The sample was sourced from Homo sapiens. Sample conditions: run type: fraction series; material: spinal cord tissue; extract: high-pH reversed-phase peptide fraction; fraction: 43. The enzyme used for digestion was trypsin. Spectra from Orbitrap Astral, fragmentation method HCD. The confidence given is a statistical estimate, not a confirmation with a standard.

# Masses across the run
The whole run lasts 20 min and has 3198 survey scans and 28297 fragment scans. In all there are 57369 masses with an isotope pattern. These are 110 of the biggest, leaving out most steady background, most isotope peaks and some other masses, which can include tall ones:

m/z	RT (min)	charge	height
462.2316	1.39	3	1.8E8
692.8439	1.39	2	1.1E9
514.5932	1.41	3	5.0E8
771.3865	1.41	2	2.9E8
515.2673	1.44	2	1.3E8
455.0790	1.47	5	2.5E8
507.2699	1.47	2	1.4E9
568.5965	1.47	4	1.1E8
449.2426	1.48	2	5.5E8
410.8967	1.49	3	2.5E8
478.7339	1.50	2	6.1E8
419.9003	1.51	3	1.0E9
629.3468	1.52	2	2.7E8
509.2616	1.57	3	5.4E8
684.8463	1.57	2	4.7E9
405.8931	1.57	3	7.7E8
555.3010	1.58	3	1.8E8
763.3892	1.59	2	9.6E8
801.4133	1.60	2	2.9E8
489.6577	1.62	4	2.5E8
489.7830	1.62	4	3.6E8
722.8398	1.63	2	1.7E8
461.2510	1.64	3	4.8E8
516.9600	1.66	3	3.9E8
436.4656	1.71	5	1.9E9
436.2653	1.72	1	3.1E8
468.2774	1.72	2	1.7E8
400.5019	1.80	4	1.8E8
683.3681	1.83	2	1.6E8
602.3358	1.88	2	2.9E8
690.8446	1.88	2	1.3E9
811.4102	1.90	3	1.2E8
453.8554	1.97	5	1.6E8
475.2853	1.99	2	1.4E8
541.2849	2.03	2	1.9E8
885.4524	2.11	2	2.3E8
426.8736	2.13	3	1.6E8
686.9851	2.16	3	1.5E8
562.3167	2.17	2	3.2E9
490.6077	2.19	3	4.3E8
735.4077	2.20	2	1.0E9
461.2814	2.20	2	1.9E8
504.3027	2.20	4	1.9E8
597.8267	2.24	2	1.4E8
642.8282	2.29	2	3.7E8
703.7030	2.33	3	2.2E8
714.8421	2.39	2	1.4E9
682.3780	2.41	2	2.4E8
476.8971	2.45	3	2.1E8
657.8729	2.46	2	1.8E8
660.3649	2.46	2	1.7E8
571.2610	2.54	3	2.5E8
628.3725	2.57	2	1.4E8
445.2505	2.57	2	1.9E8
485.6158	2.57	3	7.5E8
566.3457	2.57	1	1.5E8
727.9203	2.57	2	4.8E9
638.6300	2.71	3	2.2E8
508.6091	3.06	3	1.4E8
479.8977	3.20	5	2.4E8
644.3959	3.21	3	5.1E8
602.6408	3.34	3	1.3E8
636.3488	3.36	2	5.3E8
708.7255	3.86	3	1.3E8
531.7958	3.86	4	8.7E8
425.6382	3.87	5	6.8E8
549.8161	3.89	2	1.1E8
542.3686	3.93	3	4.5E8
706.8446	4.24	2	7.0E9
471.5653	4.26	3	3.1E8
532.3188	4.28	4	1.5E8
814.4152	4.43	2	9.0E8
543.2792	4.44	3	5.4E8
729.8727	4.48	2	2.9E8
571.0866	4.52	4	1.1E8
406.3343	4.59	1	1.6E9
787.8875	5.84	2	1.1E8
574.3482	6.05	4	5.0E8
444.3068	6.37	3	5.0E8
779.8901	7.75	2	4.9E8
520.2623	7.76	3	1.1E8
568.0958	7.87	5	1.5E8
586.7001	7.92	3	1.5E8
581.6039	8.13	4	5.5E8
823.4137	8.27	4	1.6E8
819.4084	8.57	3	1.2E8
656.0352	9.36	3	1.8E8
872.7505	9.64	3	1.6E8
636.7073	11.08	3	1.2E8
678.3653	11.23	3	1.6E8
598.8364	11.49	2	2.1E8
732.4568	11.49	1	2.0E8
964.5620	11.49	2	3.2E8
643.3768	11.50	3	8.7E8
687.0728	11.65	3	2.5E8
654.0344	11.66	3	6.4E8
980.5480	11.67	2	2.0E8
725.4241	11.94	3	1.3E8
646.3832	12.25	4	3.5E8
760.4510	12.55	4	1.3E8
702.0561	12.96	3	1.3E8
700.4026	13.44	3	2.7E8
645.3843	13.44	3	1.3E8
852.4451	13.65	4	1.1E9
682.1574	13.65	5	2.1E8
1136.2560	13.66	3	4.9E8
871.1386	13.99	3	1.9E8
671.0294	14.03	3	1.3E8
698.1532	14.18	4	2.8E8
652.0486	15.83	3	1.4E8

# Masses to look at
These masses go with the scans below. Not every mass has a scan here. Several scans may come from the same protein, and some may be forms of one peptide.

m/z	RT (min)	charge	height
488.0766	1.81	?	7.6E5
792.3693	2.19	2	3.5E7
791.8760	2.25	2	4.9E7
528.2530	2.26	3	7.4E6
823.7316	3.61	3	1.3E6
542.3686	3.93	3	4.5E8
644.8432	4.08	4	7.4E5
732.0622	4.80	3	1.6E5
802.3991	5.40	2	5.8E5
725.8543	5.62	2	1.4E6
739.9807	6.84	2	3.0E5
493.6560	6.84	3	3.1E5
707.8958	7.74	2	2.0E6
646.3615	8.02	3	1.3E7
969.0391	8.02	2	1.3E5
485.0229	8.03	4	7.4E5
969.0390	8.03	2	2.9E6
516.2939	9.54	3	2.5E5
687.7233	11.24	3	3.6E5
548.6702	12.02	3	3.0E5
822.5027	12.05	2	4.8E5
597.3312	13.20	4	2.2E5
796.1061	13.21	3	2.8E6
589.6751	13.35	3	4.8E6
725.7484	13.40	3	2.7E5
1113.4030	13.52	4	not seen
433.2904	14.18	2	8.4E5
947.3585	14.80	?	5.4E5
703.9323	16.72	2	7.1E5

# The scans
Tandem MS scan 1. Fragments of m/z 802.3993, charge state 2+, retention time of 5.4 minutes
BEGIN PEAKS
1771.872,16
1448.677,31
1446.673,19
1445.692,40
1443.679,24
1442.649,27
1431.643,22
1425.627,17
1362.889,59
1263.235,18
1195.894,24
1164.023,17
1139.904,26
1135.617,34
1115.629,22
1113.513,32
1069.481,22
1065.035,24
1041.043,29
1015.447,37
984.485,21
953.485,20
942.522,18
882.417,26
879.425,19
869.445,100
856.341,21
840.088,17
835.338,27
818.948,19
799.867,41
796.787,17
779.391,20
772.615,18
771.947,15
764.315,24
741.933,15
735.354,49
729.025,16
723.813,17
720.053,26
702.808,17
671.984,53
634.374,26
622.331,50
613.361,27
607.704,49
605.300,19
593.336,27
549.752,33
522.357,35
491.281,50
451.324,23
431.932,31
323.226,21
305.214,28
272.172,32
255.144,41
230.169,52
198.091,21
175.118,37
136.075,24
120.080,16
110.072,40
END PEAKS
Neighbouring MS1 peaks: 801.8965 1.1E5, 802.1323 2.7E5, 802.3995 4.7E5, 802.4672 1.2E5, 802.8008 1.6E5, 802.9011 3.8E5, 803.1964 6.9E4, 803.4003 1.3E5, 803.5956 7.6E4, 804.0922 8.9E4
Fragment annotation: 175.118 -> y1, 272.172 -> y2, 869.445 -> y7, 984.485 -> y8, 1113.513 -> y9, 491.281 -> b2, 735.354 -> b4, 882.417 -> b5, 255.144 -> y2-NH3, 605.300 -> y5-H2O, 120.080 -> imm. F, 136.075 -> imm. Y, 305.214 -> whole tag
Best hit: [TMTpro]-ADEDFVSYTPR
Probability correct: 0.99
From: Paladin (PALD1, Q9ULE6)

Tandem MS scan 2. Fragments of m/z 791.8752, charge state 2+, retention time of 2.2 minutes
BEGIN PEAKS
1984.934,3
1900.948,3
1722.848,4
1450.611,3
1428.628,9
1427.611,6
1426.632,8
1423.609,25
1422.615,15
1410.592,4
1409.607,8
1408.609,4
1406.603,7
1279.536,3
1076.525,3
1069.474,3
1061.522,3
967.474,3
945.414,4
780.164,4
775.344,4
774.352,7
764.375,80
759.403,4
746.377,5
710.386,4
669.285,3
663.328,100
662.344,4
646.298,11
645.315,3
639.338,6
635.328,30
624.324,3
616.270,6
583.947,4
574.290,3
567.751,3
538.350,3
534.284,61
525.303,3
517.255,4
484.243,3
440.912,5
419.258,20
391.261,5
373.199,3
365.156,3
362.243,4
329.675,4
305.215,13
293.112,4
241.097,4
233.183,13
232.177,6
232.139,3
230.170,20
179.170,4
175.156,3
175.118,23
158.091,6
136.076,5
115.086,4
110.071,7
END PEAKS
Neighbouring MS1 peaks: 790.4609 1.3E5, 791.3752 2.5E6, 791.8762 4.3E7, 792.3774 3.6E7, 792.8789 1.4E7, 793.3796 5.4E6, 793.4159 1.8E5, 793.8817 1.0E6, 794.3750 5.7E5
Fragment annotation: 175.118 -> y1, 616.270 -> y4, 362.243 -> b1, 525.303 -> b2, 639.338 -> b3, 710.386 -> b4, 967.474 -> b6, 1408.609 -> b9, 158.091 -> y1-NH3, 136.076 -> imm. Y, 305.215 -> whole tag
Best hit: [TMTpro]-GYNAQEYYDR
Probability correct: 0.90
From: Glycogen phosphorylase, muscle form (PYGM, P11217)

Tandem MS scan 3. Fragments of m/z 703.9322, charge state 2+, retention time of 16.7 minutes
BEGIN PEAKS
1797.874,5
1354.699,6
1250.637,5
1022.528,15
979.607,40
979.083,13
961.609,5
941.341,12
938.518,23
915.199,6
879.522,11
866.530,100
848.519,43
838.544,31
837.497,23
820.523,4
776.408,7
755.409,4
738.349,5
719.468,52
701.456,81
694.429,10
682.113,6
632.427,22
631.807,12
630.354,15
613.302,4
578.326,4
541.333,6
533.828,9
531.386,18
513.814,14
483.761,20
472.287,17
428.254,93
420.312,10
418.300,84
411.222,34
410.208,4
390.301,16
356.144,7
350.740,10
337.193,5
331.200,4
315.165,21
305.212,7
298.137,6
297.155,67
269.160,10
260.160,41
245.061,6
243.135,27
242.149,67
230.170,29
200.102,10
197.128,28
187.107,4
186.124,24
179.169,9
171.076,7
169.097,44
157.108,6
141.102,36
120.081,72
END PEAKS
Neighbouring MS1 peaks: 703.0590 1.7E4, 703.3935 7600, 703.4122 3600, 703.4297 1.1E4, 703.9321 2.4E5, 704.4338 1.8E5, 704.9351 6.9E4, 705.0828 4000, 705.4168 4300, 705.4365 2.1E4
Fragment annotation: 260.160 -> y2, 331.200 -> y3, 428.254 -> y4, 541.333 -> y5, 418.300 -> b1, 531.386 -> b2, 632.427 -> b3, 719.468 -> b4, 866.530 -> b5, 979.607 -> b6, 242.149 -> y2-H2O, 243.135 -> y2-NH3, 411.222 -> y4-NH3, 701.456 -> b4-H2O, 848.519 -> b5-H2O, 961.609 -> b6-H2O, 390.301 -> a1, 141.102 -> int PA-CO, 169.097 -> int PA, 200.102 -> int AQ, 297.155 -> int PAQ, 120.081 -> imm. F
Best hit: [TMTpro]-LLTSFLPAQL
Probability correct: 0.99
From: Amino acid transporter heavy chain SLC3A2 (SLC3A2, P08195)

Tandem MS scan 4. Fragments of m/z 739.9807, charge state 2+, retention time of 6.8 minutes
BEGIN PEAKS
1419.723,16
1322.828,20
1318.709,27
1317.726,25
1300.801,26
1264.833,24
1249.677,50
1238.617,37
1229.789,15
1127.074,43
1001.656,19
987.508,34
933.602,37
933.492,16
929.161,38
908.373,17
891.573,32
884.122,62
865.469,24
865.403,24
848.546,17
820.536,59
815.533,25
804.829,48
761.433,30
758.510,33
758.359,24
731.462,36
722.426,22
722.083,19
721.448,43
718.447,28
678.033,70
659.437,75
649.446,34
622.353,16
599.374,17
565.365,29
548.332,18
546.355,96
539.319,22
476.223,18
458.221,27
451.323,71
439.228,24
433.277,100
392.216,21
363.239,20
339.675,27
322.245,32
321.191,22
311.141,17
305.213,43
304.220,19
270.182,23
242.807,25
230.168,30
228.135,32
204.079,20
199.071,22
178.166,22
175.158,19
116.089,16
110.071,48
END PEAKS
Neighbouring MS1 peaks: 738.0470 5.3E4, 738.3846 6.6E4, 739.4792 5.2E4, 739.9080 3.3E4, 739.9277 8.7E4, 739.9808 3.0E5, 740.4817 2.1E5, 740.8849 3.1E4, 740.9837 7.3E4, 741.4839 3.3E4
Fragment annotation: 451.323 -> y1, 565.365 -> y2, 721.448 -> y4, 820.536 -> y5, 933.602 -> y6, 433.277 -> b1, 546.355 -> b2, 659.437 -> b3, 758.510 -> b4, 815.533 -> b5, 548.332 -> y2-NH3, 731.462 -> p-NH3²⁺, 270.182 -> int IVG, 305.213 -> whole tag
Best hit: [TMTpro]-QLIVGVNK[TMTpro]
Probability correct: 0.85
Lower-ranked matches: [TMTpro]-QILVGVNK[TMTpro] (confidence 0.10)
Mass alone cannot separate the I and L versions.
From: Elongation factor 1-alpha 1 (EEF1A1, P68104) (or a close relative)

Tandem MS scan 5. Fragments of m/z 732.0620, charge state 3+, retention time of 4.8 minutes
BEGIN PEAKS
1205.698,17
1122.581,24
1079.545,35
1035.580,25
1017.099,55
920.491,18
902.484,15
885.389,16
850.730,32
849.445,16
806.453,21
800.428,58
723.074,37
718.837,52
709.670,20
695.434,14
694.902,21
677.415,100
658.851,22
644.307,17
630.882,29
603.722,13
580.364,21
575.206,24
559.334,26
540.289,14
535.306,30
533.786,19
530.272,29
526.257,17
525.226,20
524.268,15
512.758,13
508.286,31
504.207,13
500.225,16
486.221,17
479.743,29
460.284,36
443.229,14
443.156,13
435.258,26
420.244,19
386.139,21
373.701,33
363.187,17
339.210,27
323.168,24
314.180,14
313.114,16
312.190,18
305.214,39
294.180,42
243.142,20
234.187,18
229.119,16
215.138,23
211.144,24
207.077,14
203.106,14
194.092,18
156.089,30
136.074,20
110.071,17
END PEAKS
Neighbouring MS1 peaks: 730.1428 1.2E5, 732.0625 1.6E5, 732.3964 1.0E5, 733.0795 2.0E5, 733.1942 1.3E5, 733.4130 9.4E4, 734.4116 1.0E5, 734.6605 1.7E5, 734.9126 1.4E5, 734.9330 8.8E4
Fragment annotation: 580.364 -> y2, 677.415 -> y3, 339.210 -> y3²⁺, 806.453 -> y4, 559.334 -> y7²⁺, 535.306 -> b2, 305.214 -> whole tag
Best hit: [TMTpro]-TEPNETTPLTEPEK[TMTpro]
Probability correct: 0.35
From: Neural cell adhesion molecule 1 (NCAM1, P13591), if the peptide is right

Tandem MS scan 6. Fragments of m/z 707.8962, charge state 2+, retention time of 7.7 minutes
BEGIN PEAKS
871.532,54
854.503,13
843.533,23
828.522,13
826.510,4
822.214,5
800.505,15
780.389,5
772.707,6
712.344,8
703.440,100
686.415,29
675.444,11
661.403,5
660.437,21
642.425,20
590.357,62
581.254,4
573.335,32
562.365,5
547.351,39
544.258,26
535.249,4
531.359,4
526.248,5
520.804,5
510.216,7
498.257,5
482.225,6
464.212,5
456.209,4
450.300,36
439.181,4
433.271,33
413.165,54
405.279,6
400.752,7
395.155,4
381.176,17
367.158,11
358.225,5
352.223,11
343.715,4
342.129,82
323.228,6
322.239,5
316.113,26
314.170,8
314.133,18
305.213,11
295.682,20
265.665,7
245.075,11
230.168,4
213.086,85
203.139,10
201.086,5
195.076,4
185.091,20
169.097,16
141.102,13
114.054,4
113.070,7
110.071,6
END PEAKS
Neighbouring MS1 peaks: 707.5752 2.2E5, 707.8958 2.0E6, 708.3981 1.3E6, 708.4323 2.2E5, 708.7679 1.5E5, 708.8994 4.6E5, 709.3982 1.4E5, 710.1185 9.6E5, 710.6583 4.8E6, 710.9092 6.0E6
Fragment annotation: 203.139 -> y2, 544.258 -> y5, 712.344 -> y7, 433.271 -> b1, 590.357 -> b2, 703.440 -> b3, 800.505 -> b4, 871.532 -> b5, 314.170 -> y3-H2O, 526.248 -> y5-H2O, 573.335 -> b2-NH3, 686.415 -> b3-NH3, 854.503 -> b5-NH3, 405.279 -> a1, 562.365 -> a2, 675.444 -> a3, 843.533 -> a5, 316.113 -> int DEA, 342.129 -> int PDE, 381.176 -> int PAPD, 413.165 -> int APDE, 510.216 -> int PAPDE, 581.254 -> int PAPDEA, 305.213 -> whole tag
Best hit: [TMTpro]-QR[Deamidated]LPAPDEAI
Probability correct: 0.90
From: Glycogen phosphorylase, muscle form (PYGM, P11217)

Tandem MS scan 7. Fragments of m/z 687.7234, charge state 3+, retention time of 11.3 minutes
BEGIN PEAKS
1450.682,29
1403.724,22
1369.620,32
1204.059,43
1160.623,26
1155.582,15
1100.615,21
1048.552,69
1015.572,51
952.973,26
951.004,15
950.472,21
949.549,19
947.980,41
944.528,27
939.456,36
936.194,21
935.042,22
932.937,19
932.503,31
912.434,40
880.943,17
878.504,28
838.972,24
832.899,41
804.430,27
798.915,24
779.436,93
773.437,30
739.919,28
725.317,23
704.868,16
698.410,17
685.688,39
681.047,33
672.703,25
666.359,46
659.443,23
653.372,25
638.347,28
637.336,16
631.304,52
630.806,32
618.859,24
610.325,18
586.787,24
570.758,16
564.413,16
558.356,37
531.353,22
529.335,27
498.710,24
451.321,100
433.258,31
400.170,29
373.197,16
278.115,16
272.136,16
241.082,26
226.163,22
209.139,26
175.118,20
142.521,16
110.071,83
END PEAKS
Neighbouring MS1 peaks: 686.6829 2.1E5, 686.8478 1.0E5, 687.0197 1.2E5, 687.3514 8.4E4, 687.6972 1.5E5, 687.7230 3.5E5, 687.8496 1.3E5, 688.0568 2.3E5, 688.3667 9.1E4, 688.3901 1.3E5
Fragment annotation: 175.118 -> y1, 666.359 -> y5, 779.436 -> y6, 878.504 -> y7, 1015.572 -> y8, 659.443 -> b3, 698.410 -> b9²⁺, 272.136 -> y2-NH3, 529.335 -> b2-NH3, 110.071 -> imm. H
Best hit: [TMTpro]-QLLNC[Carbamidomethyl]LHVITLYNR
Probability correct: 0.90
From: Glycogen phosphorylase, muscle form (PYGM, P11217)

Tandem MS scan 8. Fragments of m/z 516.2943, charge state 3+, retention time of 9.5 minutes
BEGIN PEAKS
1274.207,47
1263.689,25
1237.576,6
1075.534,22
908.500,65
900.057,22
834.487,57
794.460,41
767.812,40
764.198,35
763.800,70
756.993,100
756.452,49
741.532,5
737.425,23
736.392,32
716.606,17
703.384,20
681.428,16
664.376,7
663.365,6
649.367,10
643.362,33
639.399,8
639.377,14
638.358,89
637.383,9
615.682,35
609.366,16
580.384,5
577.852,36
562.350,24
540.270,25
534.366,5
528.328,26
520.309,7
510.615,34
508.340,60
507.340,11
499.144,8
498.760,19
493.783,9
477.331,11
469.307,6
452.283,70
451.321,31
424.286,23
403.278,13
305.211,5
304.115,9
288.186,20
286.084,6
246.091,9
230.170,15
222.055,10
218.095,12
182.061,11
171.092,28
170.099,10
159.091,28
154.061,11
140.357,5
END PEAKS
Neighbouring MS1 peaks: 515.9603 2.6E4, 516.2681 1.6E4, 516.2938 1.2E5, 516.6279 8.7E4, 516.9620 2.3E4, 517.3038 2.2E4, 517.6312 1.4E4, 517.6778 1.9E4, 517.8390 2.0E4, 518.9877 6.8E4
Fragment annotation: 451.321 -> y1, 508.340 -> y2, 639.377 -> y3, 452.283 -> b1, 638.358 -> b2, 737.425 -> b3, 794.460 -> b4, 908.500 -> b5, 736.392 -> y4-NH3, 424.286 -> a1, 510.615 -> p-NH3³⁺, 159.091 -> imm. W, 305.211 -> whole tag
Best hit: [TMTpro]-FWVGNMGK[TMTpro]
Probability correct: 0.99
From: Peroxisomal acyl-coenzyme A oxidase 3 (ACOX3, O15254)

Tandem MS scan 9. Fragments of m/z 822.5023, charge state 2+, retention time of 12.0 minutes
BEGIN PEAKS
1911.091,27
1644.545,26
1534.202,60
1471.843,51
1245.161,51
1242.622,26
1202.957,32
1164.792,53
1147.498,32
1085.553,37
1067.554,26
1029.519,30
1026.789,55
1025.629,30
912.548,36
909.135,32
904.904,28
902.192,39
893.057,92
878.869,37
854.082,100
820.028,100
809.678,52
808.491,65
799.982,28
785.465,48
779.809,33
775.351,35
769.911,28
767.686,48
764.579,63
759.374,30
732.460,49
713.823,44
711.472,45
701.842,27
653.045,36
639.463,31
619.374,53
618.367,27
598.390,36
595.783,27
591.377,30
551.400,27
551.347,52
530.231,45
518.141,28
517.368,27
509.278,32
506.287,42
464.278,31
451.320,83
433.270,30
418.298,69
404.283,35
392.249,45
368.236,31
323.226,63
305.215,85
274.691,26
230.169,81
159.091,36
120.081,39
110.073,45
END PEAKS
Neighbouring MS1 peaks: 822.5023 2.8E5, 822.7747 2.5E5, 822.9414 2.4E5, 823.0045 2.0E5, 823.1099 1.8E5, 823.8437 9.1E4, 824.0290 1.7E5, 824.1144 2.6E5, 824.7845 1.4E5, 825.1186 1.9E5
Fragment annotation: 451.320 -> y1, 598.390 -> y2, 711.472 -> y3, 912.548 -> y5, 1025.629 -> y6, 392.249 -> b1, 506.287 -> b2, 619.374 -> b3, 732.460 -> b4, 808.491 -> y4-NH3, 618.367 -> y8-NH3²⁺, 591.377 -> a3, 120.081 -> imm. F, 305.215 -> whole tag
Best hit: [TMTpro]-SNIISNLFK[TMTpro]
Probability correct: 0.99
From: CD81 antigen (CD81, P60033)

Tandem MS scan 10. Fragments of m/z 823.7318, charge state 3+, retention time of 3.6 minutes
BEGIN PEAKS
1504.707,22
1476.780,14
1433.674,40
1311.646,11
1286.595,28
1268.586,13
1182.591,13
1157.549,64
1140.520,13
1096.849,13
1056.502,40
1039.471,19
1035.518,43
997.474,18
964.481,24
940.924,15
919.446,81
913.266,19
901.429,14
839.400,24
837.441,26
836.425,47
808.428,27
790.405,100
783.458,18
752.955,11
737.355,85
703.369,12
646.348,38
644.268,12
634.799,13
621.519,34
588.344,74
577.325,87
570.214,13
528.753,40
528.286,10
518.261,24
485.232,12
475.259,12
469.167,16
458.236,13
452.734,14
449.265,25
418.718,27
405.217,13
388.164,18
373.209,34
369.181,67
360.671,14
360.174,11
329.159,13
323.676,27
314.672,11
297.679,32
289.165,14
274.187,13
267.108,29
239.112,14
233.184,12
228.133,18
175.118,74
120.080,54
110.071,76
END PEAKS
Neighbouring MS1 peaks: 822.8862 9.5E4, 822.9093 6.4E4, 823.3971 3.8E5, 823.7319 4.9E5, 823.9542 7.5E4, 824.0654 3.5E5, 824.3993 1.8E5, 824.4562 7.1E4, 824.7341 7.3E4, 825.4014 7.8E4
Fragment annotation: 175.118 -> y1, 274.187 -> y2, 475.259 -> y4, 588.344 -> y5, 703.369 -> y6, 790.405 -> y7, 919.446 -> y8, 1056.502 -> y9, 528.753 -> y9²⁺, 1157.549 -> y10, 1286.595 -> y11, 1433.674 -> y12, 1504.707 -> y13, 449.265 -> b2, 577.325 -> b3, 737.355 -> b4, 836.425 -> b5, 964.481 -> b6, 1035.518 -> b7, 1182.591 -> b8, 1311.646 -> b9, 940.924 -> b14²⁺, 997.474 -> b15²⁺, 458.236 -> y4-NH3, 901.429 -> y8-H2O, 1039.471 -> y9-NH3, 1140.520 -> y10-NH3, 1268.586 -> y11-H2O, 634.799 -> y11-H2O²⁺, 808.428 -> a5, 228.133 -> int VQ, 239.112 -> int TH, 267.108 -> int HE, 388.164 -> int QC[Carbamidomethyl]V, 469.167 -> int HESD, 110.071 -> imm. H, 120.080 -> imm. F
Best hit: [TMTpro]-SGQC[Carbamidomethyl]VQAFETHESDINSVR picked at isotope +1
Probability correct: 0.99
From: Guanine nucleotide-binding protein subunit beta-5 (GNB5, O14775)

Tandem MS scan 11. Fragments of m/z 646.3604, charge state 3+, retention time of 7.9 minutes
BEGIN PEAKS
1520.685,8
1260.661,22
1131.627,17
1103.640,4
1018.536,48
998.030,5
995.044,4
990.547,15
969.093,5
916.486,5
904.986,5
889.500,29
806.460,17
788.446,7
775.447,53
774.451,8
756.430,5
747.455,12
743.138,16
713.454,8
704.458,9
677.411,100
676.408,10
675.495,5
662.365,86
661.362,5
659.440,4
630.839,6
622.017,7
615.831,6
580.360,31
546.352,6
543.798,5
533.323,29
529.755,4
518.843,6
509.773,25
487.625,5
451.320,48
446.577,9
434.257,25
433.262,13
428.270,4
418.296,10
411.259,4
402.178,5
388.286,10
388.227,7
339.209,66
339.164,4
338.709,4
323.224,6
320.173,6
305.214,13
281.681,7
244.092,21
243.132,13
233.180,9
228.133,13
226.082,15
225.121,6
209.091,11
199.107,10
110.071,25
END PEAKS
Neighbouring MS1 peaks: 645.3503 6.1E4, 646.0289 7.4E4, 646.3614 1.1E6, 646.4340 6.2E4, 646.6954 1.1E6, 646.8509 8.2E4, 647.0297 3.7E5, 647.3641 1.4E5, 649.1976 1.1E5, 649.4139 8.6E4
Fragment annotation: 451.320 -> y1, 580.360 -> y2, 677.411 -> y3, 339.209 -> y3²⁺, 806.460 -> y4, 434.257 -> b1, 533.323 -> b2, 662.365 -> b3, 775.447 -> b4, 889.500 -> b5, 1018.536 -> b6, 1131.627 -> b7, 1260.661 -> b8, 281.681 -> y2-H2O²⁺, 788.446 -> y4-H2O, 747.455 -> a4, 225.121 -> int EL-H2O, 226.082 -> int NE-H2O, 228.133 -> int LN, 243.132 -> int EL, 244.092 -> int NE, 305.214 -> whole tag
Best hit: [TMTpro]-EVELNELEPEK[TMTpro]
Probability correct: 0.99
From: Amino acid transporter heavy chain SLC3A2 (SLC3A2, P08195)

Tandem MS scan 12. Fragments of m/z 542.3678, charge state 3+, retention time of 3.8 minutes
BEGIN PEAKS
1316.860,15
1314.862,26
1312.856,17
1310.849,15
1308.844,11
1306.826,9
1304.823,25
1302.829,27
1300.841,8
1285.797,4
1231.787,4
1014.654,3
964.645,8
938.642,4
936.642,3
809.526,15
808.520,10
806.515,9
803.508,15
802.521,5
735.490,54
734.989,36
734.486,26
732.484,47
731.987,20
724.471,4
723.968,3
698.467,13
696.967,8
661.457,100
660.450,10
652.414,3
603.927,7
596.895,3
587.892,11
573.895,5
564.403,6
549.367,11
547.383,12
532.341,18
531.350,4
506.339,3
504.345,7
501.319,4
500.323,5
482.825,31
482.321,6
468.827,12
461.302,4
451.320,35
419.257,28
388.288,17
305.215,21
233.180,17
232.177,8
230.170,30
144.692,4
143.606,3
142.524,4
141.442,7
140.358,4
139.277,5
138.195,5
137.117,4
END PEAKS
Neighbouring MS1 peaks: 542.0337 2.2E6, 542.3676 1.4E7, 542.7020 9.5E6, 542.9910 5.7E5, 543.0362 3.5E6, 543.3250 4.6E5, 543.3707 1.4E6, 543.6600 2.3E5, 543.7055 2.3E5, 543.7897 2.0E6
Fragment annotation: 451.320 -> y1, 564.403 -> y2, 661.457 -> y3, 547.383 -> y4²⁺, 532.341 -> b3, 964.645 -> b4, 482.825 -> b4²⁺, 531.350 -> b5²⁺, 587.892 -> b6²⁺, 504.345 -> a3, 936.642 -> a4, 305.215 -> whole tag
Best hit: [TMTpro]-VAGK[TMTpro]PLK[TMTpro]
Probability correct: 0.35
Lower-ranked matches: [TMTpro]-GGLK[TMTpro]PLK[TMTpro] (confidence 0.20); [TMTpro]-GGLPK[TMTpro]LK[TMTpro] (confidence 0.05)

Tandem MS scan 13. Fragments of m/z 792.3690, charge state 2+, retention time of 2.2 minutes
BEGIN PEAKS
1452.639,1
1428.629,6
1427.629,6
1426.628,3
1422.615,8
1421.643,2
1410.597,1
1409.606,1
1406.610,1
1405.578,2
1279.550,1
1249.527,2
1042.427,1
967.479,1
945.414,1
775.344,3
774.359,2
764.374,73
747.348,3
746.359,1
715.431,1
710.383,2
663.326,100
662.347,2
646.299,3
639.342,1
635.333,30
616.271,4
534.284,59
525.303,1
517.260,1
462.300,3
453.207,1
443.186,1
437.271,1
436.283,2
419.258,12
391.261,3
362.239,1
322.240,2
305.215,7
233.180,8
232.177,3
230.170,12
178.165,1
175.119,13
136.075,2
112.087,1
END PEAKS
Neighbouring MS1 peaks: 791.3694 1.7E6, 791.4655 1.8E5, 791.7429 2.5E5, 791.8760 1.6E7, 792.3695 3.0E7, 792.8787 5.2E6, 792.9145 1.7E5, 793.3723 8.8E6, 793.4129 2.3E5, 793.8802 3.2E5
Compared with scan 2, this peptide measures about 0.99 Da heavier. The peaks in common include scan 2's b1, b2, b3, b4, y1 and y4. Moved by the same mass: scan 2's b9 to 1409.606.
Fragment annotation: 175.119 -> y1, 453.207 -> y3, 616.271 -> y4, 362.239 -> b1, 525.303 -> b2, 639.342 -> b3, 710.383 -> b4, 1409.606 -> b9, 1042.427 -> y8-NH3, 112.087 -> imm. R-NH3, 136.075 -> imm. Y, 305.215 -> whole tag
Best hit: [TMTpro]-GYNAQ[Deamidated]EYYDR
Probability correct: 0.80
From: Glycogen phosphorylase, muscle form (PYGM, P11217), if the peptide is right

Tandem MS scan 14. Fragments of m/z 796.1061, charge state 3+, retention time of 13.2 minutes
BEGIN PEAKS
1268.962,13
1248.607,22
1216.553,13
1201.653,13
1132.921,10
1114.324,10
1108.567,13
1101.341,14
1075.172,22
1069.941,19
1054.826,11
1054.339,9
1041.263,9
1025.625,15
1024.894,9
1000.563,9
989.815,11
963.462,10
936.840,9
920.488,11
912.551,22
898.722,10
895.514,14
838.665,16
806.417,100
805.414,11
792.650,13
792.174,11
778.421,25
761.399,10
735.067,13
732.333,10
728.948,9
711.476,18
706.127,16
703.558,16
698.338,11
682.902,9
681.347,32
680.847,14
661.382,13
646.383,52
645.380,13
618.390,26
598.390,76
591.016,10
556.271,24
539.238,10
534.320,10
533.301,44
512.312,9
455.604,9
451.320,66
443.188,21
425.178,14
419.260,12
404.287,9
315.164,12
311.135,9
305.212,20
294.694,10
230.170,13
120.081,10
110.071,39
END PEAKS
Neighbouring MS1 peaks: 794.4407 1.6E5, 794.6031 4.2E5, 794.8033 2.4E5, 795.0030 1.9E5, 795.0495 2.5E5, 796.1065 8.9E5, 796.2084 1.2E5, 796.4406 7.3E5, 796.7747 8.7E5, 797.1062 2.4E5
Against scan 9, the neutral mass is about 742.31 Da heavier. The peaks in common include scan 9's y1, y2, y3, y5 and y6. Moved by the same mass: scan 9's b2 to 1248.607 (b9 here).
Fragment annotation: 451.320 -> y1, 598.390 -> y2, 711.476 -> y3, 912.551 -> y5, 1025.625 -> y6, 419.260 -> b1, 533.301 -> b2, 646.383 -> b3, 806.417 -> b4, 1248.607 -> b9, 895.514 -> y5-NH3, 618.390 -> a3, 778.421 -> a4, 443.188 -> int PSGSN, 556.271 -> int PSGSNI, 120.081 -> imm. F
Best hit: [TMTpro]-NNLC[Carbamidomethyl]PSGSNIISNLFK[TMTpro]
Probability correct: 0.99
From: CD81 antigen (CD81, P60033)

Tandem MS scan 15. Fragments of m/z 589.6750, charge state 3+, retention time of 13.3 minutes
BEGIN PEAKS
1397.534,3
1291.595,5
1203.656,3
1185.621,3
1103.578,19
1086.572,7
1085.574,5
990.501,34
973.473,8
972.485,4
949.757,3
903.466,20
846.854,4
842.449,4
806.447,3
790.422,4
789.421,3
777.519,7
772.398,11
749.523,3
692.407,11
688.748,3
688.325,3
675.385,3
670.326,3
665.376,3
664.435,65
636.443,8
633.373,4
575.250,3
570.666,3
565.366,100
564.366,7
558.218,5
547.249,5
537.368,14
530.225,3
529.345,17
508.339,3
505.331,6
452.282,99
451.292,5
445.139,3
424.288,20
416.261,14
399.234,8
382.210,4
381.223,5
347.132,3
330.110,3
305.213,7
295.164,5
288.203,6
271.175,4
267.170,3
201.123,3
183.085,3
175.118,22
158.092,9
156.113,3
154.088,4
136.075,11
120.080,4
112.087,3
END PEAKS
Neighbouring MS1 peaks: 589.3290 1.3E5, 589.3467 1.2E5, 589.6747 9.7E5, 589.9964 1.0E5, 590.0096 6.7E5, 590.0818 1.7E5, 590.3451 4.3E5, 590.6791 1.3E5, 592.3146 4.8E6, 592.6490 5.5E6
Fragment annotation: 175.118 -> y1, 288.203 -> y2, 416.261 -> y3, 529.345 -> y4, 692.407 -> y5, 789.421 -> y6, 903.466 -> y7, 990.501 -> y8, 1103.578 -> y9, 452.282 -> b1, 565.366 -> b2, 664.435 -> b3, 777.519 -> b4, 158.092 -> y1-NH3, 271.175 -> y2-NH3, 399.234 -> y3-NH3, 675.385 -> y5-NH3, 772.398 -> y6-NH3, 972.485 -> y8-H2O, 973.473 -> y8-NH3, 1085.574 -> y9-H2O, 1185.621 -> y10-NH3, 424.288 -> a1, 537.368 -> a2, 636.443 -> a3, 749.523 -> a4, 201.123 -> int LS, 112.087 -> imm. R-NH3, 120.080 -> imm. F, 136.075 -> imm. Y, 305.213 -> whole tag
Best hit: [TMTpro]-FIVLSNN[Ammonia-loss]YLQIR
Probability correct: 0.45
Lower-ranked matches: [TMTpro]-FIVLSN[Ammonia-loss]NYLQIR (confidence 0.30)
The peaks do not settle the modification site.
From: Neural cell adhesion molecule 1 (NCAM1, P13591), if the peptide is right

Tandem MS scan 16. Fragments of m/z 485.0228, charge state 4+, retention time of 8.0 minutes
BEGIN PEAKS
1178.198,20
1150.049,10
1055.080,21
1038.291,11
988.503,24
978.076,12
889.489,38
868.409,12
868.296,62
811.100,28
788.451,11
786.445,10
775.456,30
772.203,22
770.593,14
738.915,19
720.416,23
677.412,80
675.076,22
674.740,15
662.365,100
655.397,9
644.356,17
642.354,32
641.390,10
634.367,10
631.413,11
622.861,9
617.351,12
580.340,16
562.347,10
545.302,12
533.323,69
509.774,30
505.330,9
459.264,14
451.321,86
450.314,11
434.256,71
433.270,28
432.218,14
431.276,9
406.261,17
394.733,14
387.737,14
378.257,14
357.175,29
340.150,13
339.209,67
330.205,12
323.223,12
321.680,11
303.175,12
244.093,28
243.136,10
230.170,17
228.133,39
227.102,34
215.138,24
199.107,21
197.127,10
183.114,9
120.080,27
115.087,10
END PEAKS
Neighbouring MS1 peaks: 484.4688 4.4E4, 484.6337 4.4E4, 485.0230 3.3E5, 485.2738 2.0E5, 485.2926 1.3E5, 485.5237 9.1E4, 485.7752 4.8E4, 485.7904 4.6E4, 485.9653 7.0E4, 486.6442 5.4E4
Same neutral mass as scan 11, in a different charge state and at about the same time. The peaks in common include scan 11's b1, b2, b3, b4, b5, y1, y3 and y3²⁺.
Fragment annotation: 451.321 -> y1, 677.412 -> y3, 339.209 -> y3²⁺, 434.256 -> b1, 533.323 -> b2, 662.365 -> b3, 775.456 -> b4, 889.489 -> b5, 562.347 -> y2-H2O, 330.205 -> y3-H2O²⁺, 788.451 -> y4-H2O, 644.356 -> b3-H2O, 406.261 -> a1, 505.330 -> a2, 634.367 -> a3, 199.107 -> int EP-CO, 227.102 -> int EP, 228.133 -> int LN, 244.093 -> int NE, 357.175 -> int ELN
Best hit: [TMTpro]-EVELNELEPEK[TMTpro]
Probability correct: 0.99
From: Amino acid transporter heavy chain SLC3A2 (SLC3A2, P08195)

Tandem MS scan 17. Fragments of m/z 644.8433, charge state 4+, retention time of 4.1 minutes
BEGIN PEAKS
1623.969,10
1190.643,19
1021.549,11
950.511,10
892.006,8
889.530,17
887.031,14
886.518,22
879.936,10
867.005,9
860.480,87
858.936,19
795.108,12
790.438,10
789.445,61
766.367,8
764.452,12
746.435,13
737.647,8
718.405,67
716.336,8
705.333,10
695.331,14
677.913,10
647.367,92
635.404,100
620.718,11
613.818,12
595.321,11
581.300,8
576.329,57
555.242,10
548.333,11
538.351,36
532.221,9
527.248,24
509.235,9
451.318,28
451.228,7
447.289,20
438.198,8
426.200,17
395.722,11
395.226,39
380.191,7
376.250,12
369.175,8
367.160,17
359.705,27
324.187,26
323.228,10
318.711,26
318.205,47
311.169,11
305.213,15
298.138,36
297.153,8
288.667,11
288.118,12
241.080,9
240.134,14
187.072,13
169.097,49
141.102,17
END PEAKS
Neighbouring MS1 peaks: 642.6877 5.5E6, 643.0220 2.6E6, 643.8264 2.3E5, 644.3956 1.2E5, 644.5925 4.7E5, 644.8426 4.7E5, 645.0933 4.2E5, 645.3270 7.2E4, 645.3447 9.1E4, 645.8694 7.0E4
Fragment annotation: 451.318 -> y1, 538.351 -> y2, 635.404 -> y3, 318.205 -> y3²⁺, 764.452 -> y4, 950.511 -> y6, 1021.549 -> y7, 595.321 -> y9²⁺, 376.250 -> b1, 447.289 -> b2, 576.329 -> b3, 647.367 -> b4, 718.405 -> b5, 789.445 -> b6, 860.480 -> b7, 746.435 -> y4-H2O, 548.333 -> a3, 141.102 -> int AP-CO, 169.097 -> int AP, 187.072 -> int GE, 240.134 -> int AAP, 288.118 -> int AES, 297.153 -> int PAAG, 298.138 -> int PAE, 311.169 -> int AAAP, 369.175 -> int APAE, 426.200 -> int PAAGE, 527.248 -> int PAESAA, 555.242 -> int PAAGEE, 305.213 -> whole tag
Best hit: [TMTpro]-AAEAAAAPAESAAPAAGEEPSK[TMTpro] picked at isotope +1
Probability correct: 0.99
From: Brain acid soluble protein 1 (BASP1, P80723)

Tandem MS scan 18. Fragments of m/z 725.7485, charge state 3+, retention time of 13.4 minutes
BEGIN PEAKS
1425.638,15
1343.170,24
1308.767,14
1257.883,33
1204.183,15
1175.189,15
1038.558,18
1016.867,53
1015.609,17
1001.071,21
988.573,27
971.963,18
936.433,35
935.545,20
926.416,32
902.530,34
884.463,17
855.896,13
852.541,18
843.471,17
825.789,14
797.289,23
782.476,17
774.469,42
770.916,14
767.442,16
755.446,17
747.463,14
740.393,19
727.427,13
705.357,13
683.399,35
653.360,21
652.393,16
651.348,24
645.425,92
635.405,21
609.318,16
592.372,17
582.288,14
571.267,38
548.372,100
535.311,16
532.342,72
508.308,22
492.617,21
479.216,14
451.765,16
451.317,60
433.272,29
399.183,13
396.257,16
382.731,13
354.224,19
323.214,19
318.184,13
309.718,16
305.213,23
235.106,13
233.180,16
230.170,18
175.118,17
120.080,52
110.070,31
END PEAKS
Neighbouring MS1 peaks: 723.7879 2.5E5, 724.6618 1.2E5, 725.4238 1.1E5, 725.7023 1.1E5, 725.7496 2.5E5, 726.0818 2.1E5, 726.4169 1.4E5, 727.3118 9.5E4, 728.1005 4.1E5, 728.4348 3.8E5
Fragment annotation: 451.317 -> y1, 548.372 -> y2, 635.405 -> y3, 782.476 -> y4, 433.272 -> b1, 532.342 -> b2, 645.425 -> b3, 774.469 -> b4, 902.530 -> b5, 1015.609 -> b6, 382.731 -> y4-H2O²⁺, 120.080 -> imm. F, 305.213 -> whole tag
Best hit: [TMTpro]-QVIEQLSSGFFSPK[TMTpro]
Probability correct: 0.99
From: Glycogen phosphorylase, muscle form (PYGM, P11217)

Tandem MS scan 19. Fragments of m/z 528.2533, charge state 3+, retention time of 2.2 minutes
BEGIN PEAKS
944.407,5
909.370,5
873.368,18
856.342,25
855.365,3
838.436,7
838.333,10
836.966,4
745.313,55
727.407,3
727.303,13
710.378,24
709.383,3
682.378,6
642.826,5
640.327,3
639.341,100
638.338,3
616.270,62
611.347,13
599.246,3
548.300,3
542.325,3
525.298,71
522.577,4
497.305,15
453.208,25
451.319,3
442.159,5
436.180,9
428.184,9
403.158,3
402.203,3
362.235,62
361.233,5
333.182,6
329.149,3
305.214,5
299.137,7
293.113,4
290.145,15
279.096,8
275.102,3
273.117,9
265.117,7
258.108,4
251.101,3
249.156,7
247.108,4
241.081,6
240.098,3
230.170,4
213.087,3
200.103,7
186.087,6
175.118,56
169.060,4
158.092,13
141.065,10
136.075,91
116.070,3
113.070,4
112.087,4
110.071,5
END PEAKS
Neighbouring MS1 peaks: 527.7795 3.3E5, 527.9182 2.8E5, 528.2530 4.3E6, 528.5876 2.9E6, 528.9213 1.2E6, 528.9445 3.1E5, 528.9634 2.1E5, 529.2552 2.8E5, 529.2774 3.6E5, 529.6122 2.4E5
The same neutral mass as scan 2, at another charge and at about the same time. Shared peaks include scan 2's b1, b2, b3, b4, y1 and y4.
Fragment annotation: 175.118 -> y1, 290.145 -> y2, 453.208 -> y3, 616.270 -> y4, 745.313 -> y5, 873.368 -> y6, 944.407 -> y7, 362.235 -> b1, 525.298 -> b2, 639.341 -> b3, 710.378 -> b4, 838.436 -> b5, 158.092 -> y1-NH3, 273.117 -> y2-NH3, 436.180 -> y3-NH3, 599.246 -> y4-NH3, 727.303 -> y5-H2O, 855.365 -> y6-H2O, 856.342 -> y6-NH3, 428.184 -> y6-H2O²⁺, 497.305 -> a2, 611.347 -> a3, 682.378 -> a4, 522.577 -> p-NH3³⁺, 186.087 -> int NA, 200.103 -> int AQ, 240.098 -> int QE-H2O, 251.101 -> int YD-CO, 258.108 -> int QE, 265.117 -> int EY-CO, 275.102 -> int EY-H2O, 279.096 -> int YD, 293.113 -> int EY, 442.159 -> int YYD, 112.087 -> imm. R-NH3, 136.075 -> imm. Y, 305.214 -> whole tag
Best hit: [TMTpro]-GYNAQEYYDR
Probability correct: 0.99
From: Glycogen phosphorylase, muscle form (PYGM, P11217)

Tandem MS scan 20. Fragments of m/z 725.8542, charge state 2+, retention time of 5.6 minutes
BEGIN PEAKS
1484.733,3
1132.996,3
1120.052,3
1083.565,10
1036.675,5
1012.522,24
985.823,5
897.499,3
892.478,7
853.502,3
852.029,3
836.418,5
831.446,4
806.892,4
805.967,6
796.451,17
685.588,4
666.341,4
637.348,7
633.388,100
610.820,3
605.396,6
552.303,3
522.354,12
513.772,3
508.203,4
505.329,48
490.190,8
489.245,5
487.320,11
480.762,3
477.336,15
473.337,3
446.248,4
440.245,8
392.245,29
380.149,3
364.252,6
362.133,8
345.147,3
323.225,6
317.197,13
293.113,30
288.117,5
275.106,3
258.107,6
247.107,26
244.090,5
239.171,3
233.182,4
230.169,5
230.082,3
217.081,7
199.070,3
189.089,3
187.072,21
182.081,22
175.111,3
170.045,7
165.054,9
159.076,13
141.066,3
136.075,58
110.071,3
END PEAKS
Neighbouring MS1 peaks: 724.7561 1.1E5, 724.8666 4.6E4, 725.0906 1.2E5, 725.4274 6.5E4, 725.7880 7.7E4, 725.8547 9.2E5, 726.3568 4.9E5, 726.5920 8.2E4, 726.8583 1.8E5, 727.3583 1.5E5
Fragment annotation: 182.081 -> y1, 392.245 -> b1, 505.329 -> b2, 633.388 -> b3, 796.451 -> b4, 897.499 -> b5, 1012.522 -> b6, 1083.565 -> b7, 293.113 -> y2-H2O, 487.320 -> b2-H2O, 364.252 -> a1, 477.336 -> a2, 605.396 -> a3, 159.076 -> int DA-CO, 187.072 -> int DA, 199.070 -> int TD-H2O, 217.081 -> int TD, 244.090 -> int DAG, 258.107 -> int AGE, 288.117 -> int TDA, 508.203 -> int QYTD, 136.075 -> imm. Y
Best hit: [TMTpro]-SIQYTDAGEY
Probability correct: 0.99
From: Neural cell adhesion molecule 1 (NCAM1, P13591)

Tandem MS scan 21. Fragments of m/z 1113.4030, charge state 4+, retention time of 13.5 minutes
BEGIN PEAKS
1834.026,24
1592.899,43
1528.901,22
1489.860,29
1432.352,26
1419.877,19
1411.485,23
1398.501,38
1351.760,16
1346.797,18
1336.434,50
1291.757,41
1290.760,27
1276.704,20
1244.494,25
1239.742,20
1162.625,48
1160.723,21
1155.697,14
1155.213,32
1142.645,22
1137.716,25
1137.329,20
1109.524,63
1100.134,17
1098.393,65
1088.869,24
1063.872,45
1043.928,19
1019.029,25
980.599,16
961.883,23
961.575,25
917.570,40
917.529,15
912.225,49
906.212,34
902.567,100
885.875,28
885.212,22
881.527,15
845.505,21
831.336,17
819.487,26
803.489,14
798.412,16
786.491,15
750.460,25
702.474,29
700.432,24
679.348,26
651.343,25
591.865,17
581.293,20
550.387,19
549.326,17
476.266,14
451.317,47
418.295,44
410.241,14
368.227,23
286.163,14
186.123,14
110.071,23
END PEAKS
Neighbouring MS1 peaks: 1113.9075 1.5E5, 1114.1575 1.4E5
Fragment annotation: 451.317 -> y1, 550.387 -> y2, 881.527 -> y5, 980.599 -> y6, 1290.760 -> y9, 418.295 -> b1, 803.489 -> b6, 902.567 -> b7, 1155.697 -> b10, 1592.899 -> y12-NH3, 1137.716 -> b10-H2O, 1239.742 -> b20-H2O²⁺, 410.241 -> int PVNV, 1291.757 -> y9 M+1
Best hit: [TMTpro]-IGGIGTVPVGRVETGVLK[TMTpro]PGM[Oxidation]VVTFAPVNVTTEVK[TMTpro]
Probability correct: 0.90
From: Elongation factor 1-alpha 1 (EEF1A1, P68104) (or a close relative)

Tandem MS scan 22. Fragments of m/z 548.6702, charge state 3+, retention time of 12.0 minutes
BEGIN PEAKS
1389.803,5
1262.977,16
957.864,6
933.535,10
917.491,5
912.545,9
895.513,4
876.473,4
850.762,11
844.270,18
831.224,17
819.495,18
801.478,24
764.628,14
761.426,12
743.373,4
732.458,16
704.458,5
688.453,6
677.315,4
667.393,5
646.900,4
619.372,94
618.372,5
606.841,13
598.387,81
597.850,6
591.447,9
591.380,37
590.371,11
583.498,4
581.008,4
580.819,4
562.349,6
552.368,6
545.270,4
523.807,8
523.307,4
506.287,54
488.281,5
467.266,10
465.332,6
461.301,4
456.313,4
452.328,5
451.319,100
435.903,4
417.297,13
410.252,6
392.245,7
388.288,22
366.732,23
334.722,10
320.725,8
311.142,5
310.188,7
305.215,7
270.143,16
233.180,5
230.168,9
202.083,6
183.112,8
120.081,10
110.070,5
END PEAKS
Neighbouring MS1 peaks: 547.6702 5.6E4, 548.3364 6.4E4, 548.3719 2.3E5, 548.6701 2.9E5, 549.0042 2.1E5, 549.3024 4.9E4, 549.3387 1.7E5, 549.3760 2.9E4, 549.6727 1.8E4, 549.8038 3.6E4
Same neutral mass as scan 9, at another charge and at about the same time. Recurring here: that scan's b1, b2, b3, b4, y1, y2 and y5.
Fragment annotation: 451.319 -> y1, 598.387 -> y2, 912.545 -> y5, 392.245 -> b1, 506.287 -> b2, 619.372 -> b3, 732.458 -> b4, 819.495 -> b5, 933.535 -> b6, 895.513 -> y5-NH3, 618.372 -> y8-NH3²⁺, 488.281 -> b2-H2O, 801.478 -> b5-H2O, 591.380 -> a3, 704.458 -> a4, 202.083 -> int SN, 120.081 -> imm. F, 305.215 -> whole tag
Best hit: [TMTpro]-SNIISNLFK[TMTpro]
Probability correct: 0.99
From: CD81 antigen (CD81, P60033)

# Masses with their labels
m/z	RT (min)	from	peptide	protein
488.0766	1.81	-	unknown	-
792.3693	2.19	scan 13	[TMTpro]-GYNAQ[Deamidated]EYYDR (uncertain)	PYGM, if the peptide is right
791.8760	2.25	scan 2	[TMTpro]-GYNAQEYYDR	PYGM
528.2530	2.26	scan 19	[TMTpro]-GYNAQEYYDR	PYGM
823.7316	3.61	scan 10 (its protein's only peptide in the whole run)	[TMTpro]-SGQC[Carbamidomethyl]VQAFETHESDINSVR picked at isotope +1	GNB5 (rests on one peptide)
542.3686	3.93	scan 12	[TMTpro]-VAGK[TMTpro]PLK[TMTpro] (only a guess)	-
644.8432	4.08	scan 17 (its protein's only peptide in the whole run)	[TMTpro]-AAEAAAAPAESAAPAAGEEPSK[TMTpro] picked at isotope +1	BASP1 (rests on one peptide)
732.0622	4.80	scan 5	[TMTpro]-TEPNETTPLTEPEK[TMTpro] (only a guess)	NCAM1, if the peptide is right
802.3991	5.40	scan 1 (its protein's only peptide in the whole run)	[TMTpro]-ADEDFVSYTPR	PALD1 (rests on one peptide)
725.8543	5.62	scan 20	[TMTpro]-SIQYTDAGEY	NCAM1
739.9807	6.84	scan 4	[TMTpro]-QLIVGVNK[TMTpro]	EEF1A1 (or a close relative)
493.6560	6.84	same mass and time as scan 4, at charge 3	[TMTpro]-QLIVGVNK[TMTpro]	EEF1A1 (or a close relative)
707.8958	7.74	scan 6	[TMTpro]-QR[Deamidated]LPAPDEAI	PYGM
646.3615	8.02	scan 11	[TMTpro]-EVELNELEPEK[TMTpro]	SLC3A2
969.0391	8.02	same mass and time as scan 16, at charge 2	[TMTpro]-EVELNELEPEK[TMTpro]	SLC3A2
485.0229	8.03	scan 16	[TMTpro]-EVELNELEPEK[TMTpro]	SLC3A2
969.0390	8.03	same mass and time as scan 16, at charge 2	[TMTpro]-EVELNELEPEK[TMTpro]	SLC3A2
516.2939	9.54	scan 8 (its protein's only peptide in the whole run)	[TMTpro]-FWVGNMGK[TMTpro]	ACOX3 (rests on one peptide)
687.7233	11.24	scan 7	[TMTpro]-QLLNC[Carbamidomethyl]LHVITLYNR	PYGM
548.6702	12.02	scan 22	[TMTpro]-SNIISNLFK[TMTpro]	CD81
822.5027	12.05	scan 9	[TMTpro]-SNIISNLFK[TMTpro]	CD81
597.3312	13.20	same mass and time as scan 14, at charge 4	[TMTpro]-NNLC[Carbamidomethyl]PSGSNIISNLFK[TMTpro]	CD81
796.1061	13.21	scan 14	[TMTpro]-NNLC[Carbamidomethyl]PSGSNIISNLFK[TMTpro]	CD81
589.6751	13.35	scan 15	[TMTpro]-FIVLSNN[Ammonia-loss]YLQIR (only a guess)	NCAM1, if the peptide is right
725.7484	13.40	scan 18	[TMTpro]-QVIEQLSSGFFSPK[TMTpro]	PYGM
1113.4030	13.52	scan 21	[TMTpro]-IGGIGTVPVGRVETGVLK[TMTpro]PGM[Oxidation]VVTFAPVNVTTEVK[TMTpro]	EEF1A1 (or a close relative)
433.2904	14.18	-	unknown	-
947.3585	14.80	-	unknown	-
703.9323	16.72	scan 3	[TMTpro]-LLTSFLPAQL	SLC3A2

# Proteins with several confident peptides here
- Scans 2, 6, 7, 18 and 19: 4 peptides of Glycogen phosphorylase, muscle form (PYGM, P11217). These scans cover residues 577-590, 726-735, 741-754 and 833-842 of its 842 residues. Scan 13 may belong here too.
- Scans 3, 11 and 16: 2 peptides of Amino acid transporter heavy chain SLC3A2 (SLC3A2, P08195). These scans cover residues 112-122 and 440-449 of its 630 residues.
- Scans 4 and 21: 2 peptides of Elongation factor 1-alpha 1 (EEF1A1, P68104). These scans cover residues 147-154 and 256-290 of its 462 residues. Each could also come from a close relative.
- Scans 9, 14 and 22: 2 peptides of CD81 antigen (CD81, P60033). These scans cover residues 172-187 of its 236 residues.